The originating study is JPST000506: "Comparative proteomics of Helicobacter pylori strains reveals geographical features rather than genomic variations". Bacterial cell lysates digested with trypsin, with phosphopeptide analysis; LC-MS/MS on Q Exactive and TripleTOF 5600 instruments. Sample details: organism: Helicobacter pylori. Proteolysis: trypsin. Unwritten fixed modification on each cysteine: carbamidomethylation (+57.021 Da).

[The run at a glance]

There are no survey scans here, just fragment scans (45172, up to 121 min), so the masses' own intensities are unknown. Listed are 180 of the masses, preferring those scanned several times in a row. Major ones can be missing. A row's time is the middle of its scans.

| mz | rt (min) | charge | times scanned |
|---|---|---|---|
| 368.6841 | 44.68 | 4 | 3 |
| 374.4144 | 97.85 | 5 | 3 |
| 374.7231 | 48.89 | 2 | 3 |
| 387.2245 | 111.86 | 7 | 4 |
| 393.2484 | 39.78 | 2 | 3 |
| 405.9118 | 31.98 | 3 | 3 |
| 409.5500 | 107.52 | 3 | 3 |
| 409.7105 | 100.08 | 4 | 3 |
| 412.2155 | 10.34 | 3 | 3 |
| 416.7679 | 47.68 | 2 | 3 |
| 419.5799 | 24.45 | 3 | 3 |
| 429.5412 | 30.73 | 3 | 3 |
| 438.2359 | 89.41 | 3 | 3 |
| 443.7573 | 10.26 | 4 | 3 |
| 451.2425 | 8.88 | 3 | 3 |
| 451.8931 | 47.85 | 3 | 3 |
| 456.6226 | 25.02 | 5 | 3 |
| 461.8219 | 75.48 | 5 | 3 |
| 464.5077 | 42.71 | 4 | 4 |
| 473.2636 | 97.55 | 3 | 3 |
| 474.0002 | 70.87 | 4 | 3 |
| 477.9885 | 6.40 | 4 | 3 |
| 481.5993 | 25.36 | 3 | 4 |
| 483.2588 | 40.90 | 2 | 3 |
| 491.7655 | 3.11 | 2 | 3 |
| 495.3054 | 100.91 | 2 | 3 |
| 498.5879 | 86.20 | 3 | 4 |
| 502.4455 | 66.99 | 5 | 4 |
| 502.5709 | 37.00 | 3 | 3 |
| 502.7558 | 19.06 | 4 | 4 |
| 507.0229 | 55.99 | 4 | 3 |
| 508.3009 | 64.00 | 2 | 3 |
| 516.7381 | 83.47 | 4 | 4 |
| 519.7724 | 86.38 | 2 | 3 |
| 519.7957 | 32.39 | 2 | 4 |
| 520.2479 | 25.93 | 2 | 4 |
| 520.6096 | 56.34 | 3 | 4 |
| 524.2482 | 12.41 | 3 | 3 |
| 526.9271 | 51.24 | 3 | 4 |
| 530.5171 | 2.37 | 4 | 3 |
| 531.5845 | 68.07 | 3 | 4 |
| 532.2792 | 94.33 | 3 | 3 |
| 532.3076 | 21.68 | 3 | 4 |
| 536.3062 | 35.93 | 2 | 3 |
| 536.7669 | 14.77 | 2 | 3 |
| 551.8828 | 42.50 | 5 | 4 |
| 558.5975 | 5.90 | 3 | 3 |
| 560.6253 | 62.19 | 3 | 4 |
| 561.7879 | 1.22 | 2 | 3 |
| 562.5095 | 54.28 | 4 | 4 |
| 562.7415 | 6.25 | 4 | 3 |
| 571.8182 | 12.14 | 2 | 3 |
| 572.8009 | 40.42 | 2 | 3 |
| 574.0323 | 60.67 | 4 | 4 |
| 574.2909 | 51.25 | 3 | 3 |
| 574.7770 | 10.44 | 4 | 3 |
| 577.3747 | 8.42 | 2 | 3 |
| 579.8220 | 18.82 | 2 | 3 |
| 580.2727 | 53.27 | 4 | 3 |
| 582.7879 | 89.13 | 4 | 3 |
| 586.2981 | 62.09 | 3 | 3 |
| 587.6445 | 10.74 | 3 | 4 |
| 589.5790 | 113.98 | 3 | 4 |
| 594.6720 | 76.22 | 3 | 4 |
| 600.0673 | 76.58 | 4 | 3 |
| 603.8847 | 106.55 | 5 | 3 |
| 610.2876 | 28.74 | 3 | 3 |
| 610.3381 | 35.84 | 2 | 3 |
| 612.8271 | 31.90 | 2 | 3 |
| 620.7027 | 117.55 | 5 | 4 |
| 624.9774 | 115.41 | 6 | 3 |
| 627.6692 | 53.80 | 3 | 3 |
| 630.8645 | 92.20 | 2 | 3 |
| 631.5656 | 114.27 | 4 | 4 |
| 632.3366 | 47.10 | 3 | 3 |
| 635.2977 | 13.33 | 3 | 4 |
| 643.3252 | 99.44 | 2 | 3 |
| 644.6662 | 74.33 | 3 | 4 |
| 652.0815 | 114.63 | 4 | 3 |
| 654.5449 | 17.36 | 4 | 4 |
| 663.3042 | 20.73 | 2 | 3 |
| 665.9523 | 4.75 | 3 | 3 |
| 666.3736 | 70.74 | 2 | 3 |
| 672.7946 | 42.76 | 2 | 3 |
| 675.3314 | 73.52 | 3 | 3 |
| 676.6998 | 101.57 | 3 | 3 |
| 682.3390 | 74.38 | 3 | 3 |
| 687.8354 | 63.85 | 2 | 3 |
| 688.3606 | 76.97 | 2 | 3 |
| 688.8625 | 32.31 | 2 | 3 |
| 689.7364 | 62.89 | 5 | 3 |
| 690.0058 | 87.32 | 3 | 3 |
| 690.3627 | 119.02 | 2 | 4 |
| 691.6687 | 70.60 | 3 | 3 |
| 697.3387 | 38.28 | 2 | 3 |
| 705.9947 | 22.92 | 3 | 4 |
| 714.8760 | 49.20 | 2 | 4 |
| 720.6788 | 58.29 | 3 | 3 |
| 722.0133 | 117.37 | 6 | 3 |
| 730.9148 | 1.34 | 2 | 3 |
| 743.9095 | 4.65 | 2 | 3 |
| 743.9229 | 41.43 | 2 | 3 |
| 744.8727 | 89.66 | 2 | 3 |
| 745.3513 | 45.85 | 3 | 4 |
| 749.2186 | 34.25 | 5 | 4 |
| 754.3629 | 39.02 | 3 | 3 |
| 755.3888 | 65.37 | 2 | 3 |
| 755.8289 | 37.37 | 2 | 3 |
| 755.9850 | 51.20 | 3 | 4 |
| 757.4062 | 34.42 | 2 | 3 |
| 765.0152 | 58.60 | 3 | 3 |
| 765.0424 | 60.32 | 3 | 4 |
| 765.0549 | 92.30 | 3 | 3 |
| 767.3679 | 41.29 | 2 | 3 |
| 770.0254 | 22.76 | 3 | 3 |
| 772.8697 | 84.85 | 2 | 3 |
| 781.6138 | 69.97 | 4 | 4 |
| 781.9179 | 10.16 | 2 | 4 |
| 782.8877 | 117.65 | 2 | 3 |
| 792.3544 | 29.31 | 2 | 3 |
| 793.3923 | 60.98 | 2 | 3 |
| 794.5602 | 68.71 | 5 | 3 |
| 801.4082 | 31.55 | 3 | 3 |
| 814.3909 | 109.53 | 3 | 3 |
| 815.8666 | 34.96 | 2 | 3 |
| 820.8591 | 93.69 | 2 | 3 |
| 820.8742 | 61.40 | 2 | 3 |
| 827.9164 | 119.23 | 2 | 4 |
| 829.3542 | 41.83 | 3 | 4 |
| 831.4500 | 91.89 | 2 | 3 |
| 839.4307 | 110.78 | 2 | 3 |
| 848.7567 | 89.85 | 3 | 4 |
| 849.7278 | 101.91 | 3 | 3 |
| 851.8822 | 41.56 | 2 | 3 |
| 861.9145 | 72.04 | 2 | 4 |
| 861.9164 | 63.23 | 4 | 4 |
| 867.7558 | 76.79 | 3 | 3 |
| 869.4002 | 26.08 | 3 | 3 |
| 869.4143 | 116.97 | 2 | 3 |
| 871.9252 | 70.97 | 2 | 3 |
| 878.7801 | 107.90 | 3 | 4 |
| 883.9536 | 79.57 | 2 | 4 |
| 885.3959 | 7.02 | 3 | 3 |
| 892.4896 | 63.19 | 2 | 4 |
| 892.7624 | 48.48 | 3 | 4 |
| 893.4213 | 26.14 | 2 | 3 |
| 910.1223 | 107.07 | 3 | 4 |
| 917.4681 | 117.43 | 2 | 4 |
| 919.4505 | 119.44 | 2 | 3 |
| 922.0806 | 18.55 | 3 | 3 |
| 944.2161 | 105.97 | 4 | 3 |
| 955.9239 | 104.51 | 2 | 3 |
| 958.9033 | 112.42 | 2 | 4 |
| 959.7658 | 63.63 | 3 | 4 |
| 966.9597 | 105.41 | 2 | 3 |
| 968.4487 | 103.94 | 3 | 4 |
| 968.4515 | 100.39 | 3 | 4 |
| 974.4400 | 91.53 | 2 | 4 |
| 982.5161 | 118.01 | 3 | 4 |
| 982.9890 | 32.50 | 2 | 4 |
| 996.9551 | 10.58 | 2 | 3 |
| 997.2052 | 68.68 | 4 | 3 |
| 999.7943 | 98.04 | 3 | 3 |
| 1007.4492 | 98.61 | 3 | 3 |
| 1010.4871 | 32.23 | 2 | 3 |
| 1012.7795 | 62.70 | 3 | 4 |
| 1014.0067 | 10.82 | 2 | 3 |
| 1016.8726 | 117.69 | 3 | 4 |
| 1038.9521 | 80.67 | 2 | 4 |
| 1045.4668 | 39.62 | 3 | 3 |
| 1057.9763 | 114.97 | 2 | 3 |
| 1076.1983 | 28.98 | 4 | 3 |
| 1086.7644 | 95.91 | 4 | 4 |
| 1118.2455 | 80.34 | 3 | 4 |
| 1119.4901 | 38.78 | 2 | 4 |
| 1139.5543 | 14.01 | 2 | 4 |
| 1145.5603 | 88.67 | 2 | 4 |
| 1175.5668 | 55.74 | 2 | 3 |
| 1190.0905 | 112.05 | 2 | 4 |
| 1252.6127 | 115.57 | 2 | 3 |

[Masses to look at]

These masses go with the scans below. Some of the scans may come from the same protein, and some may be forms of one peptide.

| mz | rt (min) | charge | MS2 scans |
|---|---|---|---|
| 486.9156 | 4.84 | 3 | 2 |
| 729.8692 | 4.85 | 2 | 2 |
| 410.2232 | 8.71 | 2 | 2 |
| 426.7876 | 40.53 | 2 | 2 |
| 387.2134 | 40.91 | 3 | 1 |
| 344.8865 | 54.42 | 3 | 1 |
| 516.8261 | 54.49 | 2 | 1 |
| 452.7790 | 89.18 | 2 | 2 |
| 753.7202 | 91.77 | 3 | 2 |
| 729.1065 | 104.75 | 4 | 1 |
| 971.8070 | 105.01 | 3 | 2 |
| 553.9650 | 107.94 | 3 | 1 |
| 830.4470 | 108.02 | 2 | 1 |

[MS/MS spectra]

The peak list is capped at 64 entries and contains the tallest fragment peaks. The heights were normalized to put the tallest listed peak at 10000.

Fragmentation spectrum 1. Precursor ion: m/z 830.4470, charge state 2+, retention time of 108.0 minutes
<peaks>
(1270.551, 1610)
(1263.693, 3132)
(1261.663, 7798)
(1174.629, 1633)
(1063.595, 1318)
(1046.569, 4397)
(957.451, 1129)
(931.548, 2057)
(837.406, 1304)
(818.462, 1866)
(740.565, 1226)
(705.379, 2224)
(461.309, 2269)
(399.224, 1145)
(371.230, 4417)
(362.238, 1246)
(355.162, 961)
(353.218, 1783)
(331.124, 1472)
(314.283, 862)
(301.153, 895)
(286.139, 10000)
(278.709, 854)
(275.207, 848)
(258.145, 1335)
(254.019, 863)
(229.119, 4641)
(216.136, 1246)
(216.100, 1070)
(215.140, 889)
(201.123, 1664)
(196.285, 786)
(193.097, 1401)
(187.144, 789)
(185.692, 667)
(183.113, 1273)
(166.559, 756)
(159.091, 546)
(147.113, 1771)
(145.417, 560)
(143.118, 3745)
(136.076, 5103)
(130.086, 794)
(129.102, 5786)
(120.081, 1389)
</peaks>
Ranking:
1. IDGISQDILEDVSKK [0.99]
From: Methyl-accepting chemotaxis protein (TlpA) (A0A6F8EBP9)
Peak assignments:
- y1, 147.113
- y2, 275.207
- y3, 362.238
- y4, 461.309
- y6, 705.379
- y7, 818.462
- y8, 931.548
- y9, 1046.569
- y10, 1174.629
- y11, 1261.663
- b2, 229.119
- b3, 286.139
- b4, 399.224
- y1-H2O, 129.102
- y1-NH3, 130.086
- a2, 201.123
- a3, 258.145
- a4, 371.230
- int(SK), 216.136
- int(SQD), 331.124

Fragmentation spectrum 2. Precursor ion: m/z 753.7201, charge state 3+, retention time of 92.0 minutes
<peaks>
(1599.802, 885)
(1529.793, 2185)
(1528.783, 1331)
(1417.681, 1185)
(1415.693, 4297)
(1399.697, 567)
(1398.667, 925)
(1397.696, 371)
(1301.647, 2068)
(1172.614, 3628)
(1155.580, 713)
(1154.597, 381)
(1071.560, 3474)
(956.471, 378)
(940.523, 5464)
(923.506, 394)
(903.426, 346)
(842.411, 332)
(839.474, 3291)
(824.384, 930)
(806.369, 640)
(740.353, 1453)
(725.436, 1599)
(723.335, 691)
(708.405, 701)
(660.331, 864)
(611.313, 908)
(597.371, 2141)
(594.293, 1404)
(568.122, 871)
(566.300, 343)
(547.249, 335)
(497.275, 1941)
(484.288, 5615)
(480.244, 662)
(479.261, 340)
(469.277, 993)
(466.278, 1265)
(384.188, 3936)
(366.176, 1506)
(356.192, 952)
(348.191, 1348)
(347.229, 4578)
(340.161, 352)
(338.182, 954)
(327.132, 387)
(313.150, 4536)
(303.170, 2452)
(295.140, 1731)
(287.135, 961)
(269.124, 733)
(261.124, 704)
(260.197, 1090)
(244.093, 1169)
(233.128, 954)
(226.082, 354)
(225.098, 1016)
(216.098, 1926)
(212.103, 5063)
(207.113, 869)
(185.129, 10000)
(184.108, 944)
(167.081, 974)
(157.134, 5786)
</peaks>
Ranking:
1. IAYPNTALNETMTNQIHSLK [0.99]
From: Methyl-accepting chemotaxis protein (TlpA) (A0A6F8EBP9)
Peak assignments:
- y2, 260.197
- y3, 347.229
- y4, 484.288
- y5, 597.371
- y6, 725.436
- y7, 839.474
- y8, 940.523
- y9, 1071.560
- y10, 1172.614
- y11, 1301.647
- y12, 1415.693
- y13, 1528.783
- y14, 1599.802
- y17++, 956.471
- b2, 185.129
- b3, 348.191
- b6, 660.331
- y4-H2O, 466.278
- y6-NH3, 708.405
- y8-NH3, 923.506
- y10-H2O, 1154.597
- y10-NH3, 1155.580
- y12-H2O, 1397.696
- y12-NH3, 1398.667
- y15-NH3++, 842.411
- a2, 157.134
- int(PN-CO), 184.108
- int(PN), 212.103
- int(NT), 216.098
- int(HS), 225.098
- int(NE-H2O), 226.082
- int(YP-CO), 233.128
- int(NE), 244.093
- int(YP), 261.124
- int(NTA-H2O), 269.124
- int(NTA), 287.135
- int(PNT-H2O), 295.140
- int(PNT), 313.150
- int(IHS), 338.182
- int(NQI), 356.192
- int(PNTA), 384.188
- int(PNTAL), 497.275
- int(PNTALN), 611.313
- y13 isotope, 1529.793

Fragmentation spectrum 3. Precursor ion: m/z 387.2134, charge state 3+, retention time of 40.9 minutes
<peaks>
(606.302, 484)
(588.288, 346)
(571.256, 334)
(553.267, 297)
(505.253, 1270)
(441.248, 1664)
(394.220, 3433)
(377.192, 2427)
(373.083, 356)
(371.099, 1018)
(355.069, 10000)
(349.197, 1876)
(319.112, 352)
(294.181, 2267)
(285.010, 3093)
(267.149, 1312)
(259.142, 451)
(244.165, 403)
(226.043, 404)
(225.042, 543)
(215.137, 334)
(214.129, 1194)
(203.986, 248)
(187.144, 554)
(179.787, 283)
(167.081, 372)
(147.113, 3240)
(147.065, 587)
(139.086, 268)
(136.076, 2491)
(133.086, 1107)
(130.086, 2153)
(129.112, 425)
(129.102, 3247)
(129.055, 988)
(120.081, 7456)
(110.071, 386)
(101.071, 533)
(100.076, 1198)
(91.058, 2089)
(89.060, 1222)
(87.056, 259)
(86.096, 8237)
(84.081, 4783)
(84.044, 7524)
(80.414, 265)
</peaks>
Ranking:
1. RGYQTLFFK [0.99]
From: Neuraminyllactose-binding hemagglutinin (HPKE_06580, A0A7G1HMQ8)
Peak assignments:
- y1, 147.113
- y2, 294.181
- y3, 441.248
- b2, 214.129
- b3, 377.192
- b4, 505.253
- b5, 606.302
- y1-H2O, 129.102
- y1-NH3, 130.086
- b5-H2O, 588.288
- a1, 129.112
- a3, 349.197
- imm(Q-NH3), 84.044
- imm(K-NH3), 84.081
- imm(L/I), 86.096
- imm(Q), 101.071
- imm(F), 120.081
- imm(Y), 136.076

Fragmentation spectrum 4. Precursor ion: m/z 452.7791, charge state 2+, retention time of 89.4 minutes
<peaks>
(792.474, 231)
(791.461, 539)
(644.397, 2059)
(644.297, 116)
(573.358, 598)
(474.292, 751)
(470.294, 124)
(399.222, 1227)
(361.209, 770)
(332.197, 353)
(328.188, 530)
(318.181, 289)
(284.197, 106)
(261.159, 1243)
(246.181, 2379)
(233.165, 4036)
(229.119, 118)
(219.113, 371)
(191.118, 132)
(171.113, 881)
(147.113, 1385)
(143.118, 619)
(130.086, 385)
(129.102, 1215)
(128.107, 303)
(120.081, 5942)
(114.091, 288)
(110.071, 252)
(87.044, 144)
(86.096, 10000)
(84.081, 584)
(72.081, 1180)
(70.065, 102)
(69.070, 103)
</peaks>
Ranking:
1. LFAVLDVK [0.99]
From: Neuraminyllactose-binding hemagglutinin (HPKE_06580, A0A7G1HMQ8)
Peak assignments:
- y1, 147.113
- y2, 246.181
- y3, 361.209
- y4, 474.292
- y5, 573.358
- y6, 644.397
- y7, 791.461
- b2, 261.159
- b3, 332.197
- y1-H2O, 129.102
- y1-NH3, 130.086
- a2, 233.165
- int(AV-CO), 143.118
- int(AV), 171.113
- int(FA-CO), 191.118
- int(FA), 219.113
- int(LD), 229.119
- int(AVL), 284.197
- int(FAV), 318.181
- int(VLD), 328.188
- int(AVLD), 399.222
- imm(V), 72.081
- imm(K-NH3), 84.081
- imm(L/I), 86.096
- imm(F), 120.081

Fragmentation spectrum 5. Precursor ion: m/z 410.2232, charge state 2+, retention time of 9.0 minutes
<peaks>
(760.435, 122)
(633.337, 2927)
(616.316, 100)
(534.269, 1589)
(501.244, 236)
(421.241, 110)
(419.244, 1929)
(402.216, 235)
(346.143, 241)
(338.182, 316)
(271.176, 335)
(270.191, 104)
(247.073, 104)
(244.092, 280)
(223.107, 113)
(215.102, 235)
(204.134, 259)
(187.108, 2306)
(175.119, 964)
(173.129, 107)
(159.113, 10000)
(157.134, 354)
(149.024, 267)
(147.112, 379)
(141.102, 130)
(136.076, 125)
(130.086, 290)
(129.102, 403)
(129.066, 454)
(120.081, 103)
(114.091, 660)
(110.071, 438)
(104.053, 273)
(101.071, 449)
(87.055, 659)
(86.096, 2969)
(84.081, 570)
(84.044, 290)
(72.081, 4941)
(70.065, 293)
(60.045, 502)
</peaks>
Ranking:
1. SVVDMIR [0.95]
From: Methyl-accepting chemotaxis protein (TlpA) (A0A6F8EBP9)
Peak assignments:
- y1, 175.119
- y3, 419.244
- y4, 534.269
- y5, 633.337
- b2, 187.108
- y2-H2O, 270.191
- y2-NH3, 271.176
- y3-NH3, 402.216
- y5-NH3, 616.316
- a1, 60.045
- a2, 159.113
- int(VD), 215.102
- int(DM), 247.073
- int(VDM), 346.143
- imm(V), 72.081
- imm(L/I), 86.096
- imm(M), 104.053

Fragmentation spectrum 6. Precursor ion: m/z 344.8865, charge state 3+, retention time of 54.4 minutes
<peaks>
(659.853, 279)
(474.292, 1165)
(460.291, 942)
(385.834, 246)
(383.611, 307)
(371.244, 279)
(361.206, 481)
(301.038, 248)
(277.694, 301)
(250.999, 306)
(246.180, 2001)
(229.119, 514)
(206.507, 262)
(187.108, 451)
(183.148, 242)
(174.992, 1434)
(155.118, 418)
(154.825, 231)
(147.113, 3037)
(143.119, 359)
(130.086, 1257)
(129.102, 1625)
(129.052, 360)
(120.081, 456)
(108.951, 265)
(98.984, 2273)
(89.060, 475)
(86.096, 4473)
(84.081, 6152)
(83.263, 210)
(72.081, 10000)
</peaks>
Relative to scan 4, the neutral mass is about 128.09 Da heavier. Recurring here: that scan's y1, y2, y3 and y4. Moved by the same mass: scan 4's b3 to 460.291 (b4 here).
Ranking:
1. KLFAVLDVK [0.99]
From: Neuraminyllactose-binding hemagglutinin (HPKE_06580, A0A7G1HMQ8)
Peak assignments:
- y1, 147.113
- y2, 246.180
- y3, 361.206
- y4, 474.292
- b4, 460.291
- y1-H2O, 129.102
- y1-NH3, 130.086
- b3-H2O, 371.244
- int(LD), 229.119
- imm(V), 72.081
- imm(K-NH3), 84.081
- imm(L/I), 86.096
- imm(F), 120.081

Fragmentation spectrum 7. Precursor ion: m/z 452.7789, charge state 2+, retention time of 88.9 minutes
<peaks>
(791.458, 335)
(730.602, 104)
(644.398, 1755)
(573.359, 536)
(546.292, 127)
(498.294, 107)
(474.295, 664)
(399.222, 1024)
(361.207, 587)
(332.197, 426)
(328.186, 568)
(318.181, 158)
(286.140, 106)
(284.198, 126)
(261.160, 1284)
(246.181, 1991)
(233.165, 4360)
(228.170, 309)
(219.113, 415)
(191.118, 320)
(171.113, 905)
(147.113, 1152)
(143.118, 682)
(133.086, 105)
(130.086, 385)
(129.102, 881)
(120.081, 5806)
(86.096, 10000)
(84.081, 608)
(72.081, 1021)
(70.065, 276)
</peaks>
Same precursor as scan 4. Recurring here: that scan's b3, y1, y2, y3, y4, y5, y6 and y7.
Ranking:
1. LFAVLDVK [0.99]
From: Neuraminyllactose-binding hemagglutinin (HPKE_06580, A0A7G1HMQ8)
Peak assignments:
- y1, 147.113
- y2, 246.181
- y3, 361.207
- y4, 474.295
- y5, 573.359
- y6, 644.398
- y7, 791.458
- b2, 261.160
- b3, 332.197
- y1-H2O, 129.102
- y1-NH3, 130.086
- y2-H2O, 228.170
- a2, 233.165
- int(AV-CO), 143.118
- int(AV), 171.113
- int(FA-CO), 191.118
- int(FA), 219.113
- int(AVL), 284.198
- int(FAV), 318.181
- int(VLD), 328.186
- int(AVLD), 399.222
- imm(V), 72.081
- imm(K-NH3), 84.081
- imm(L/I), 86.096
- imm(F), 120.081

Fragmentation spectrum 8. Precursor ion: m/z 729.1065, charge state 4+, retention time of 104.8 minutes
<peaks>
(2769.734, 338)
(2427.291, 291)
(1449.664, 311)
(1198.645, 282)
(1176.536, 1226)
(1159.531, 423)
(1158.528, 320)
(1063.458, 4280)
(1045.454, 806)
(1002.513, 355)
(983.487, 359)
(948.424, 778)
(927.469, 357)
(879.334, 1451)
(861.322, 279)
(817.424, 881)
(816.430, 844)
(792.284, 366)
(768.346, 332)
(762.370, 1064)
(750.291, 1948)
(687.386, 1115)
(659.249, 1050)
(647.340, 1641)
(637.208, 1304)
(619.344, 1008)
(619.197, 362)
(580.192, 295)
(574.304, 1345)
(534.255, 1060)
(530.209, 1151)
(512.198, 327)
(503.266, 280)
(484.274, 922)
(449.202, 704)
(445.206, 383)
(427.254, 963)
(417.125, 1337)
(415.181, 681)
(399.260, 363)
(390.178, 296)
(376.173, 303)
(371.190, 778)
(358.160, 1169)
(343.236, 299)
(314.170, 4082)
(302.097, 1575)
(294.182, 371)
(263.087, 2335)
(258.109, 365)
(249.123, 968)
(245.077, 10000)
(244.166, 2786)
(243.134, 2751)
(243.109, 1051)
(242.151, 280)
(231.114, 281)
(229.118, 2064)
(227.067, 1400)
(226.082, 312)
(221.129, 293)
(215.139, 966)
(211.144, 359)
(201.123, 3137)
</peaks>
Ranking:
1. AIQNSIEVTNHVENGDFTQEIACVPK [0.60]
2. something else [0.40]
From: Methyl-accepting chemotaxis protein (TlpA) (A0A6F8EBP9), if the peptide is right
Peak assignments:
- y2, 244.166
- y3, 343.236
- y4, 503.266
- y5, 574.304
- y6, 687.386
- y7, 816.430
- y8-NH3, 927.469

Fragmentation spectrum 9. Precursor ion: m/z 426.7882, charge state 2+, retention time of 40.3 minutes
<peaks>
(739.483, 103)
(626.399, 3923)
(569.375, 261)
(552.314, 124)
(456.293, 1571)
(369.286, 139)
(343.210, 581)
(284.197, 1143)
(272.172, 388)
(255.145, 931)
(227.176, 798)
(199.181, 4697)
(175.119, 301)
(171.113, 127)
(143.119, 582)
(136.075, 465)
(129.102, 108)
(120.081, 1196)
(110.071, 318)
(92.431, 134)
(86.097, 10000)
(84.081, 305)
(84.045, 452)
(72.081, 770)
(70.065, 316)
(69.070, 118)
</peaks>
Ranking:
1. LIGILAPR [0.99]
From: Neuraminyllactose-binding hemagglutinin (HPKE_06580, A0A7G1HMQ8)
Peak assignments:
- y1, 175.119
- y2, 272.172
- y3, 343.210
- y4, 456.293
- y5, 569.375
- y6, 626.399
- y7, 739.483
- b2, 227.176
- b3, 284.197
- y2-NH3, 255.145
- a2, 199.181
- int(IG-CO), 143.119
- int(IG), 171.113
- imm(P), 70.065
- imm(L/I), 86.097

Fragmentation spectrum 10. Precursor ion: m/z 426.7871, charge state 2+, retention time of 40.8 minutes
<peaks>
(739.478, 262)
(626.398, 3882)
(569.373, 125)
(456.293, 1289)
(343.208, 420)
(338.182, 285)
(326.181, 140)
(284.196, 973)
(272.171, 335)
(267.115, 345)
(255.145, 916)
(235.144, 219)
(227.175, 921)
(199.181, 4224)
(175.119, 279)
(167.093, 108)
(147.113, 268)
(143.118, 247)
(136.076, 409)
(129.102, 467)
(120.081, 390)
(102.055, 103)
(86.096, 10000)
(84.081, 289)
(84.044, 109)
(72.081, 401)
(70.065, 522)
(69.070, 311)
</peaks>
Same precursor as scan 9. Shared peaks include that scan's b3, y1, y2, y3, y4, y5, y6 and y7.
Ranking:
1. LIGILAPR [0.99]
From: Neuraminyllactose-binding hemagglutinin (HPKE_06580, A0A7G1HMQ8)
Peak assignments:
- y1, 175.119
- y2, 272.171
- y3, 343.208
- y4, 456.293
- y5, 569.373
- y6, 626.398
- y7, 739.478
- b2, 227.175
- b3, 284.196
- y2-NH3, 255.145
- y3-NH3, 326.181
- a2, 199.181
- imm(P), 70.065
- imm(L/I), 86.096

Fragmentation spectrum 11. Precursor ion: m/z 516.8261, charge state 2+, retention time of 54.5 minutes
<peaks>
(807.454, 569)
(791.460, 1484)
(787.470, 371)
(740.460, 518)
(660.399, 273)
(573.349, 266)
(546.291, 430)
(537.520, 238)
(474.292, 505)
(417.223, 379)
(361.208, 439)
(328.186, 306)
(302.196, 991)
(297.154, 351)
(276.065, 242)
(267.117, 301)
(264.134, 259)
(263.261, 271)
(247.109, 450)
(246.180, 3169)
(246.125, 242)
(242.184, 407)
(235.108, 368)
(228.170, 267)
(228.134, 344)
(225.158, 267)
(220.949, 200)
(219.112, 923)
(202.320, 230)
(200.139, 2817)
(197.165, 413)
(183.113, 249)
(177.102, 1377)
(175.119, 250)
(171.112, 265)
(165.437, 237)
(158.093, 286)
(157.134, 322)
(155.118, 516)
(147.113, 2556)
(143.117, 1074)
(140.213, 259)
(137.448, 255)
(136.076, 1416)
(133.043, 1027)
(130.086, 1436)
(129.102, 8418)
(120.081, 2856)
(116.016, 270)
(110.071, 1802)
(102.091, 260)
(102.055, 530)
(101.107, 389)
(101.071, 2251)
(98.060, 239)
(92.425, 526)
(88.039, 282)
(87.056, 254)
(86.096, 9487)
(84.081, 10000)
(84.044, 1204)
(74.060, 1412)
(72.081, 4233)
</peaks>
The same neutral mass as scan 6, at another charge and at about the same time. The peaks in common include that scan's y1, y2, y3 and y4.
Ranking:
1. KLFAVLDVK [0.99]
From: Neuraminyllactose-binding hemagglutinin (HPKE_06580, A0A7G1HMQ8)
Peak assignments:
- y1, 147.113
- y2, 246.180
- y3, 361.208
- y4, 474.292
- y5, 573.349
- y7, 791.460
- b2, 242.184
- b7, 787.470
- y1-H2O, 129.102
- y1-NH3, 130.086
- y2-H2O, 228.170
- b2-NH3, 225.158
- a1, 101.107
- int(VLD), 328.186
- imm(V), 72.081
- imm(K-NH3), 84.081
- imm(L/I), 86.096
- imm(D), 88.039
- imm(F), 120.081

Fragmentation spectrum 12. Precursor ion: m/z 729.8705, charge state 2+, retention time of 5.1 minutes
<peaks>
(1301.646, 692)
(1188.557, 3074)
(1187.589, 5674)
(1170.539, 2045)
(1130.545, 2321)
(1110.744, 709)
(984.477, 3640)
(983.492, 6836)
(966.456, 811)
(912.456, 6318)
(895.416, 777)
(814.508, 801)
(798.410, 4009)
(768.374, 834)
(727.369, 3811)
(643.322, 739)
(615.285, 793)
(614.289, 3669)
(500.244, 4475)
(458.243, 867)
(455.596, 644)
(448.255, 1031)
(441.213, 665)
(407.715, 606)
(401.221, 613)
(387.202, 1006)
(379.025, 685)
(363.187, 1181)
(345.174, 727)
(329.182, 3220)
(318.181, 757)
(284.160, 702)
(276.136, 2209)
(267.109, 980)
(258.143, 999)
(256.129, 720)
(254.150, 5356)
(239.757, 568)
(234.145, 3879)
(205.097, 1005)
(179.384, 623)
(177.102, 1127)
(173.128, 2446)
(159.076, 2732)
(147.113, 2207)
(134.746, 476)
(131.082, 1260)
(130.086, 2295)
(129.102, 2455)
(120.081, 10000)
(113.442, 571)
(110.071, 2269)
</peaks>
Ranking:
1. ASLGFANALNHESK [0.99]
From: Methyl-accepting chemotaxis protein (TlpA) (A0A6F8EBP9)
Peak assignments:
- y1, 147.113
- y2, 234.145
- y3, 363.187
- y4, 500.244
- y5, 614.289
- y6, 727.369
- y7, 798.410
- y8, 912.456
- y9, 983.492
- y10, 1130.545
- y11, 1187.589
- b2, 159.076
- b4, 329.182
- y1-H2O, 129.102
- y1-NH3, 130.086
- y3-H2O, 345.174
- y8-NH3, 895.416
- y9-NH3, 966.456
- y11-NH3, 1170.539
- b3-H2O, 254.150
- b5-H2O, 458.243
- b7-H2O, 643.322
- a2, 131.082
- int(GF-CO), 177.102
- int(GF), 205.097
- int(SLG), 258.143
- int(HE), 267.109
- int(GFA), 276.136
- int(LGF), 318.181
- imm(H), 110.071
- imm(F), 120.081

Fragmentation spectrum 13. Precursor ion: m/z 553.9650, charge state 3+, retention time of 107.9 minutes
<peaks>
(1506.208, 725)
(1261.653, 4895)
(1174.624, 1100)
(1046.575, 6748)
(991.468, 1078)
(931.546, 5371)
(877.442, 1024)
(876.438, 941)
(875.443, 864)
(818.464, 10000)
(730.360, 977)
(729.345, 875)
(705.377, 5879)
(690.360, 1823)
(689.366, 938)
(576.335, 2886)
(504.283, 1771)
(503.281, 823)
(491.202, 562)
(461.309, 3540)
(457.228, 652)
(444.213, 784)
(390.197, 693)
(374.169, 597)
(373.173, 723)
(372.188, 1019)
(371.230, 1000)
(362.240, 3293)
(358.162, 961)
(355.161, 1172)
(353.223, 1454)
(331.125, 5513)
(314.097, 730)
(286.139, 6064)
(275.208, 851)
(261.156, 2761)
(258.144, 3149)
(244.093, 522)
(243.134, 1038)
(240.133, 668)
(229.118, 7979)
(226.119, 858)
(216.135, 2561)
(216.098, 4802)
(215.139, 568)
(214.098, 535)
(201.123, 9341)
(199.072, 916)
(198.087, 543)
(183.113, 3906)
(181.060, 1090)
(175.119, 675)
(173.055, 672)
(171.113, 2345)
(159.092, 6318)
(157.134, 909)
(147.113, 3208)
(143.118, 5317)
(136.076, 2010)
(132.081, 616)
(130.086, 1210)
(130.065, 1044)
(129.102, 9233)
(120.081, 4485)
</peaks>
The same neutral mass as scan 1, at another charge and at about the same time. Recurring here: that scan's y3, y4, y6, y7, y8, y9, y10 and y11.
Ranking:
1. IDGISQDILEDVSKK [0.99]
From: Methyl-accepting chemotaxis protein (TlpA) (A0A6F8EBP9)
Peak assignments:
- y1, 147.113
- y2, 275.208
- y3, 362.240
- y4, 461.309
- y5, 576.335
- y6, 705.377
- y7, 818.464
- y8, 931.546
- y9, 1046.575
- y10, 1174.624
- y11, 1261.653
- b2, 229.118
- b3, 286.139
- b7, 729.345
- y1-H2O, 129.102
- y1-NH3, 130.086
- a2, 201.123
- a3, 258.144
- int(GI-CO), 143.118
- int(GI), 171.113
- int(DG), 173.055
- int(SQ-H2O), 198.087
- int(LE-CO), 215.139
- int(SQ), 216.098
- int(SK), 216.135
- int(LE), 243.134
- int(QD), 244.093
- int(SQD), 331.125
- int(LED), 358.162
- int(DGIS), 373.173
- int(LEDV), 457.228

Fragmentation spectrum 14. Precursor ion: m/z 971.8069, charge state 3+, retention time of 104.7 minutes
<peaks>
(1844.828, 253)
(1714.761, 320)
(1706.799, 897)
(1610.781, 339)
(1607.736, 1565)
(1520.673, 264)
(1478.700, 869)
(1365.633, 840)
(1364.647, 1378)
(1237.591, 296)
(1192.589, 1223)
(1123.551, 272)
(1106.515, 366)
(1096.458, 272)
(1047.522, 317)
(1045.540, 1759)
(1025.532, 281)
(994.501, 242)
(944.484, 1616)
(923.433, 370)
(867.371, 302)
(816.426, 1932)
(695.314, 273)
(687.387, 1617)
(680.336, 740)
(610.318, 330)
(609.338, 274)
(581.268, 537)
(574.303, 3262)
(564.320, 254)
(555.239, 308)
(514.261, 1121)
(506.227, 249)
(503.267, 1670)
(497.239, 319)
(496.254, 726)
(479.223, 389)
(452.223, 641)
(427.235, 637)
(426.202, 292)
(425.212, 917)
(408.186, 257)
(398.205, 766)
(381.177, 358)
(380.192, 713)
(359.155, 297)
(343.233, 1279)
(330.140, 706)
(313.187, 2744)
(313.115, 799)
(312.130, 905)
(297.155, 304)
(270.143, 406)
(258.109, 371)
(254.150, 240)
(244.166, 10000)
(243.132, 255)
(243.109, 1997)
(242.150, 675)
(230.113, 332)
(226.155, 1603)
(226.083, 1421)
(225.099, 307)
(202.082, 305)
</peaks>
Ranking:
1. AIQNSIEVTNHVENGDFTQEIACVPK [0.99]
From: Methyl-accepting chemotaxis protein (TlpA) (A0A6F8EBP9)
Peak assignments:
- y2, 244.166
- y3, 343.233
- y4, 503.267
- y5, 574.303
- y6, 687.387
- y7, 816.426
- y8, 944.484
- y9, 1045.540
- y10, 1192.589
- y12, 1364.647
- y13, 1478.700
- y14, 1607.736
- y15, 1706.799
- b3, 313.187
- b4, 427.235
- b5, 514.261
- y2-H2O, 226.155
- b5-H2O, 496.254
- b5-NH3, 497.239
- b6-H2O, 609.338
- b6-NH3, 610.318
- int(NS), 202.082
- int(TQ), 230.113
- int(IQ), 242.150
- int(QN), 243.109
- int(IE), 243.132
- int(QE), 258.109
- int(QNS-H2O), 312.130
- int(QNS), 330.140
- int(TQE), 359.155
- int(VTNH), 452.223
- int(FTQE), 506.227

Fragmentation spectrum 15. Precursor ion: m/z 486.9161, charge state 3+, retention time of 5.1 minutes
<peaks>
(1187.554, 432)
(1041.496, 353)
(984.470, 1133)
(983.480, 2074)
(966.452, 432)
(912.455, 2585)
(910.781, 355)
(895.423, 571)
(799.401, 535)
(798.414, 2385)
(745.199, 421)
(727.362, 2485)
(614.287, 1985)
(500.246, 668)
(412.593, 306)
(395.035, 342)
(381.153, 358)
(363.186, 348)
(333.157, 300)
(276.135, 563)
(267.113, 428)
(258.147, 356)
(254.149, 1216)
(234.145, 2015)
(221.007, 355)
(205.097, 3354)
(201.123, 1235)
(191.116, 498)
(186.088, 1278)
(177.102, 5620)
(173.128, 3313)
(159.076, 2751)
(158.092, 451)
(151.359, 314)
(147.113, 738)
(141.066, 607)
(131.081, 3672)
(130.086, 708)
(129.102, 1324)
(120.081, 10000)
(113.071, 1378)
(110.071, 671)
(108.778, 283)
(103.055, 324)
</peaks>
The same neutral mass as scan 12, in a different charge state and at about the same time. Recurring here: scan 12's y1, y2, y3, y4, y5, y7, y8 and y9.
Ranking:
1. ASLGFANALNHESK [0.99]
From: Methyl-accepting chemotaxis protein (TlpA) (A0A6F8EBP9)
Peak assignments:
- y1, 147.113
- y2, 234.145
- y3, 363.186
- y4, 500.246
- y5, 614.287
- y7, 798.414
- y8, 912.455
- y9, 983.480
- b2, 159.076
- y1-H2O, 129.102
- y1-NH3, 130.086
- y8-NH3, 895.423
- y9-NH3, 966.452
- b2-H2O, 141.066
- b3-H2O, 254.149
- a2, 131.081
- int(AN-CO), 158.092
- int(SL-CO), 173.128
- int(GF-CO), 177.102
- int(AN), 186.088
- int(SL), 201.123
- int(GF), 205.097
- int(SLG), 258.147
- int(GFA), 276.135
- int(FAN), 333.157
- int(NHE), 381.153
- imm(H), 110.071
- imm(F), 120.081

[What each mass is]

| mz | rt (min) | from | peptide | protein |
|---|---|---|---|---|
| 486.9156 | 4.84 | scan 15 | ASLGFANALNHESK | Methyl-accepting chemotaxis protein (TlpA) (A0A6F8EBP9) |
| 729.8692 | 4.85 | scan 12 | ASLGFANALNHESK | Methyl-accepting chemotaxis protein (TlpA) (A0A6F8EBP9) |
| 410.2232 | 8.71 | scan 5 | SVVDMIR | Methyl-accepting chemotaxis protein (TlpA) (A0A6F8EBP9) |
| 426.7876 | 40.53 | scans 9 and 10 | LIGILAPR | Neuraminyllactose-binding hemagglutinin (A0A7G1HMQ8) |
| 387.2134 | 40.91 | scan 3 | RGYQTLFFK | Neuraminyllactose-binding hemagglutinin (A0A7G1HMQ8) |
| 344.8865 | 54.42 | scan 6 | KLFAVLDVK | Neuraminyllactose-binding hemagglutinin (A0A7G1HMQ8) |
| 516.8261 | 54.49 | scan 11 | KLFAVLDVK | Neuraminyllactose-binding hemagglutinin (A0A7G1HMQ8) |
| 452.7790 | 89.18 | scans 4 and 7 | LFAVLDVK | Neuraminyllactose-binding hemagglutinin (A0A7G1HMQ8) |
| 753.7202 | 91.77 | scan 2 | IAYPNTALNETMTNQIHSLK | Methyl-accepting chemotaxis protein (TlpA) (A0A6F8EBP9) |
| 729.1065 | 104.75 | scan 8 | AIQNSIEVTNHVENGDFTQEIACVPK (uncertain) | Methyl-accepting chemotaxis protein (TlpA) (A0A6F8EBP9), if the peptide is right |
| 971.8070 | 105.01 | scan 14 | AIQNSIEVTNHVENGDFTQEIACVPK | Methyl-accepting chemotaxis protein (TlpA) (A0A6F8EBP9) |
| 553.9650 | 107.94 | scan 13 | IDGISQDILEDVSKK | Methyl-accepting chemotaxis protein (TlpA) (A0A6F8EBP9) |
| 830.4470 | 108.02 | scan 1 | IDGISQDILEDVSKK | Methyl-accepting chemotaxis protein (TlpA) (A0A6F8EBP9) |

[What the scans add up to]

- Scans 1, 2, 5, 12, 13, 14 and 15: 5 peptides of Methyl-accepting chemotaxis protein (TlpA) (A0A6F8EBP9). These scans cover residues 63-82, 326-351, 420-433, 486-492 and 596-610 of its 612 residues. Scan 8 may belong here too.
- Scans 3, 4, 6, 7, 9, 10 and 11: 4 peptides of Neuraminyllactose-binding hemagglutinin (HPKE_06580, A0A7G1HMQ8). These scans cover residues 82-89, 118-126 and 138-146 of its 279 residues.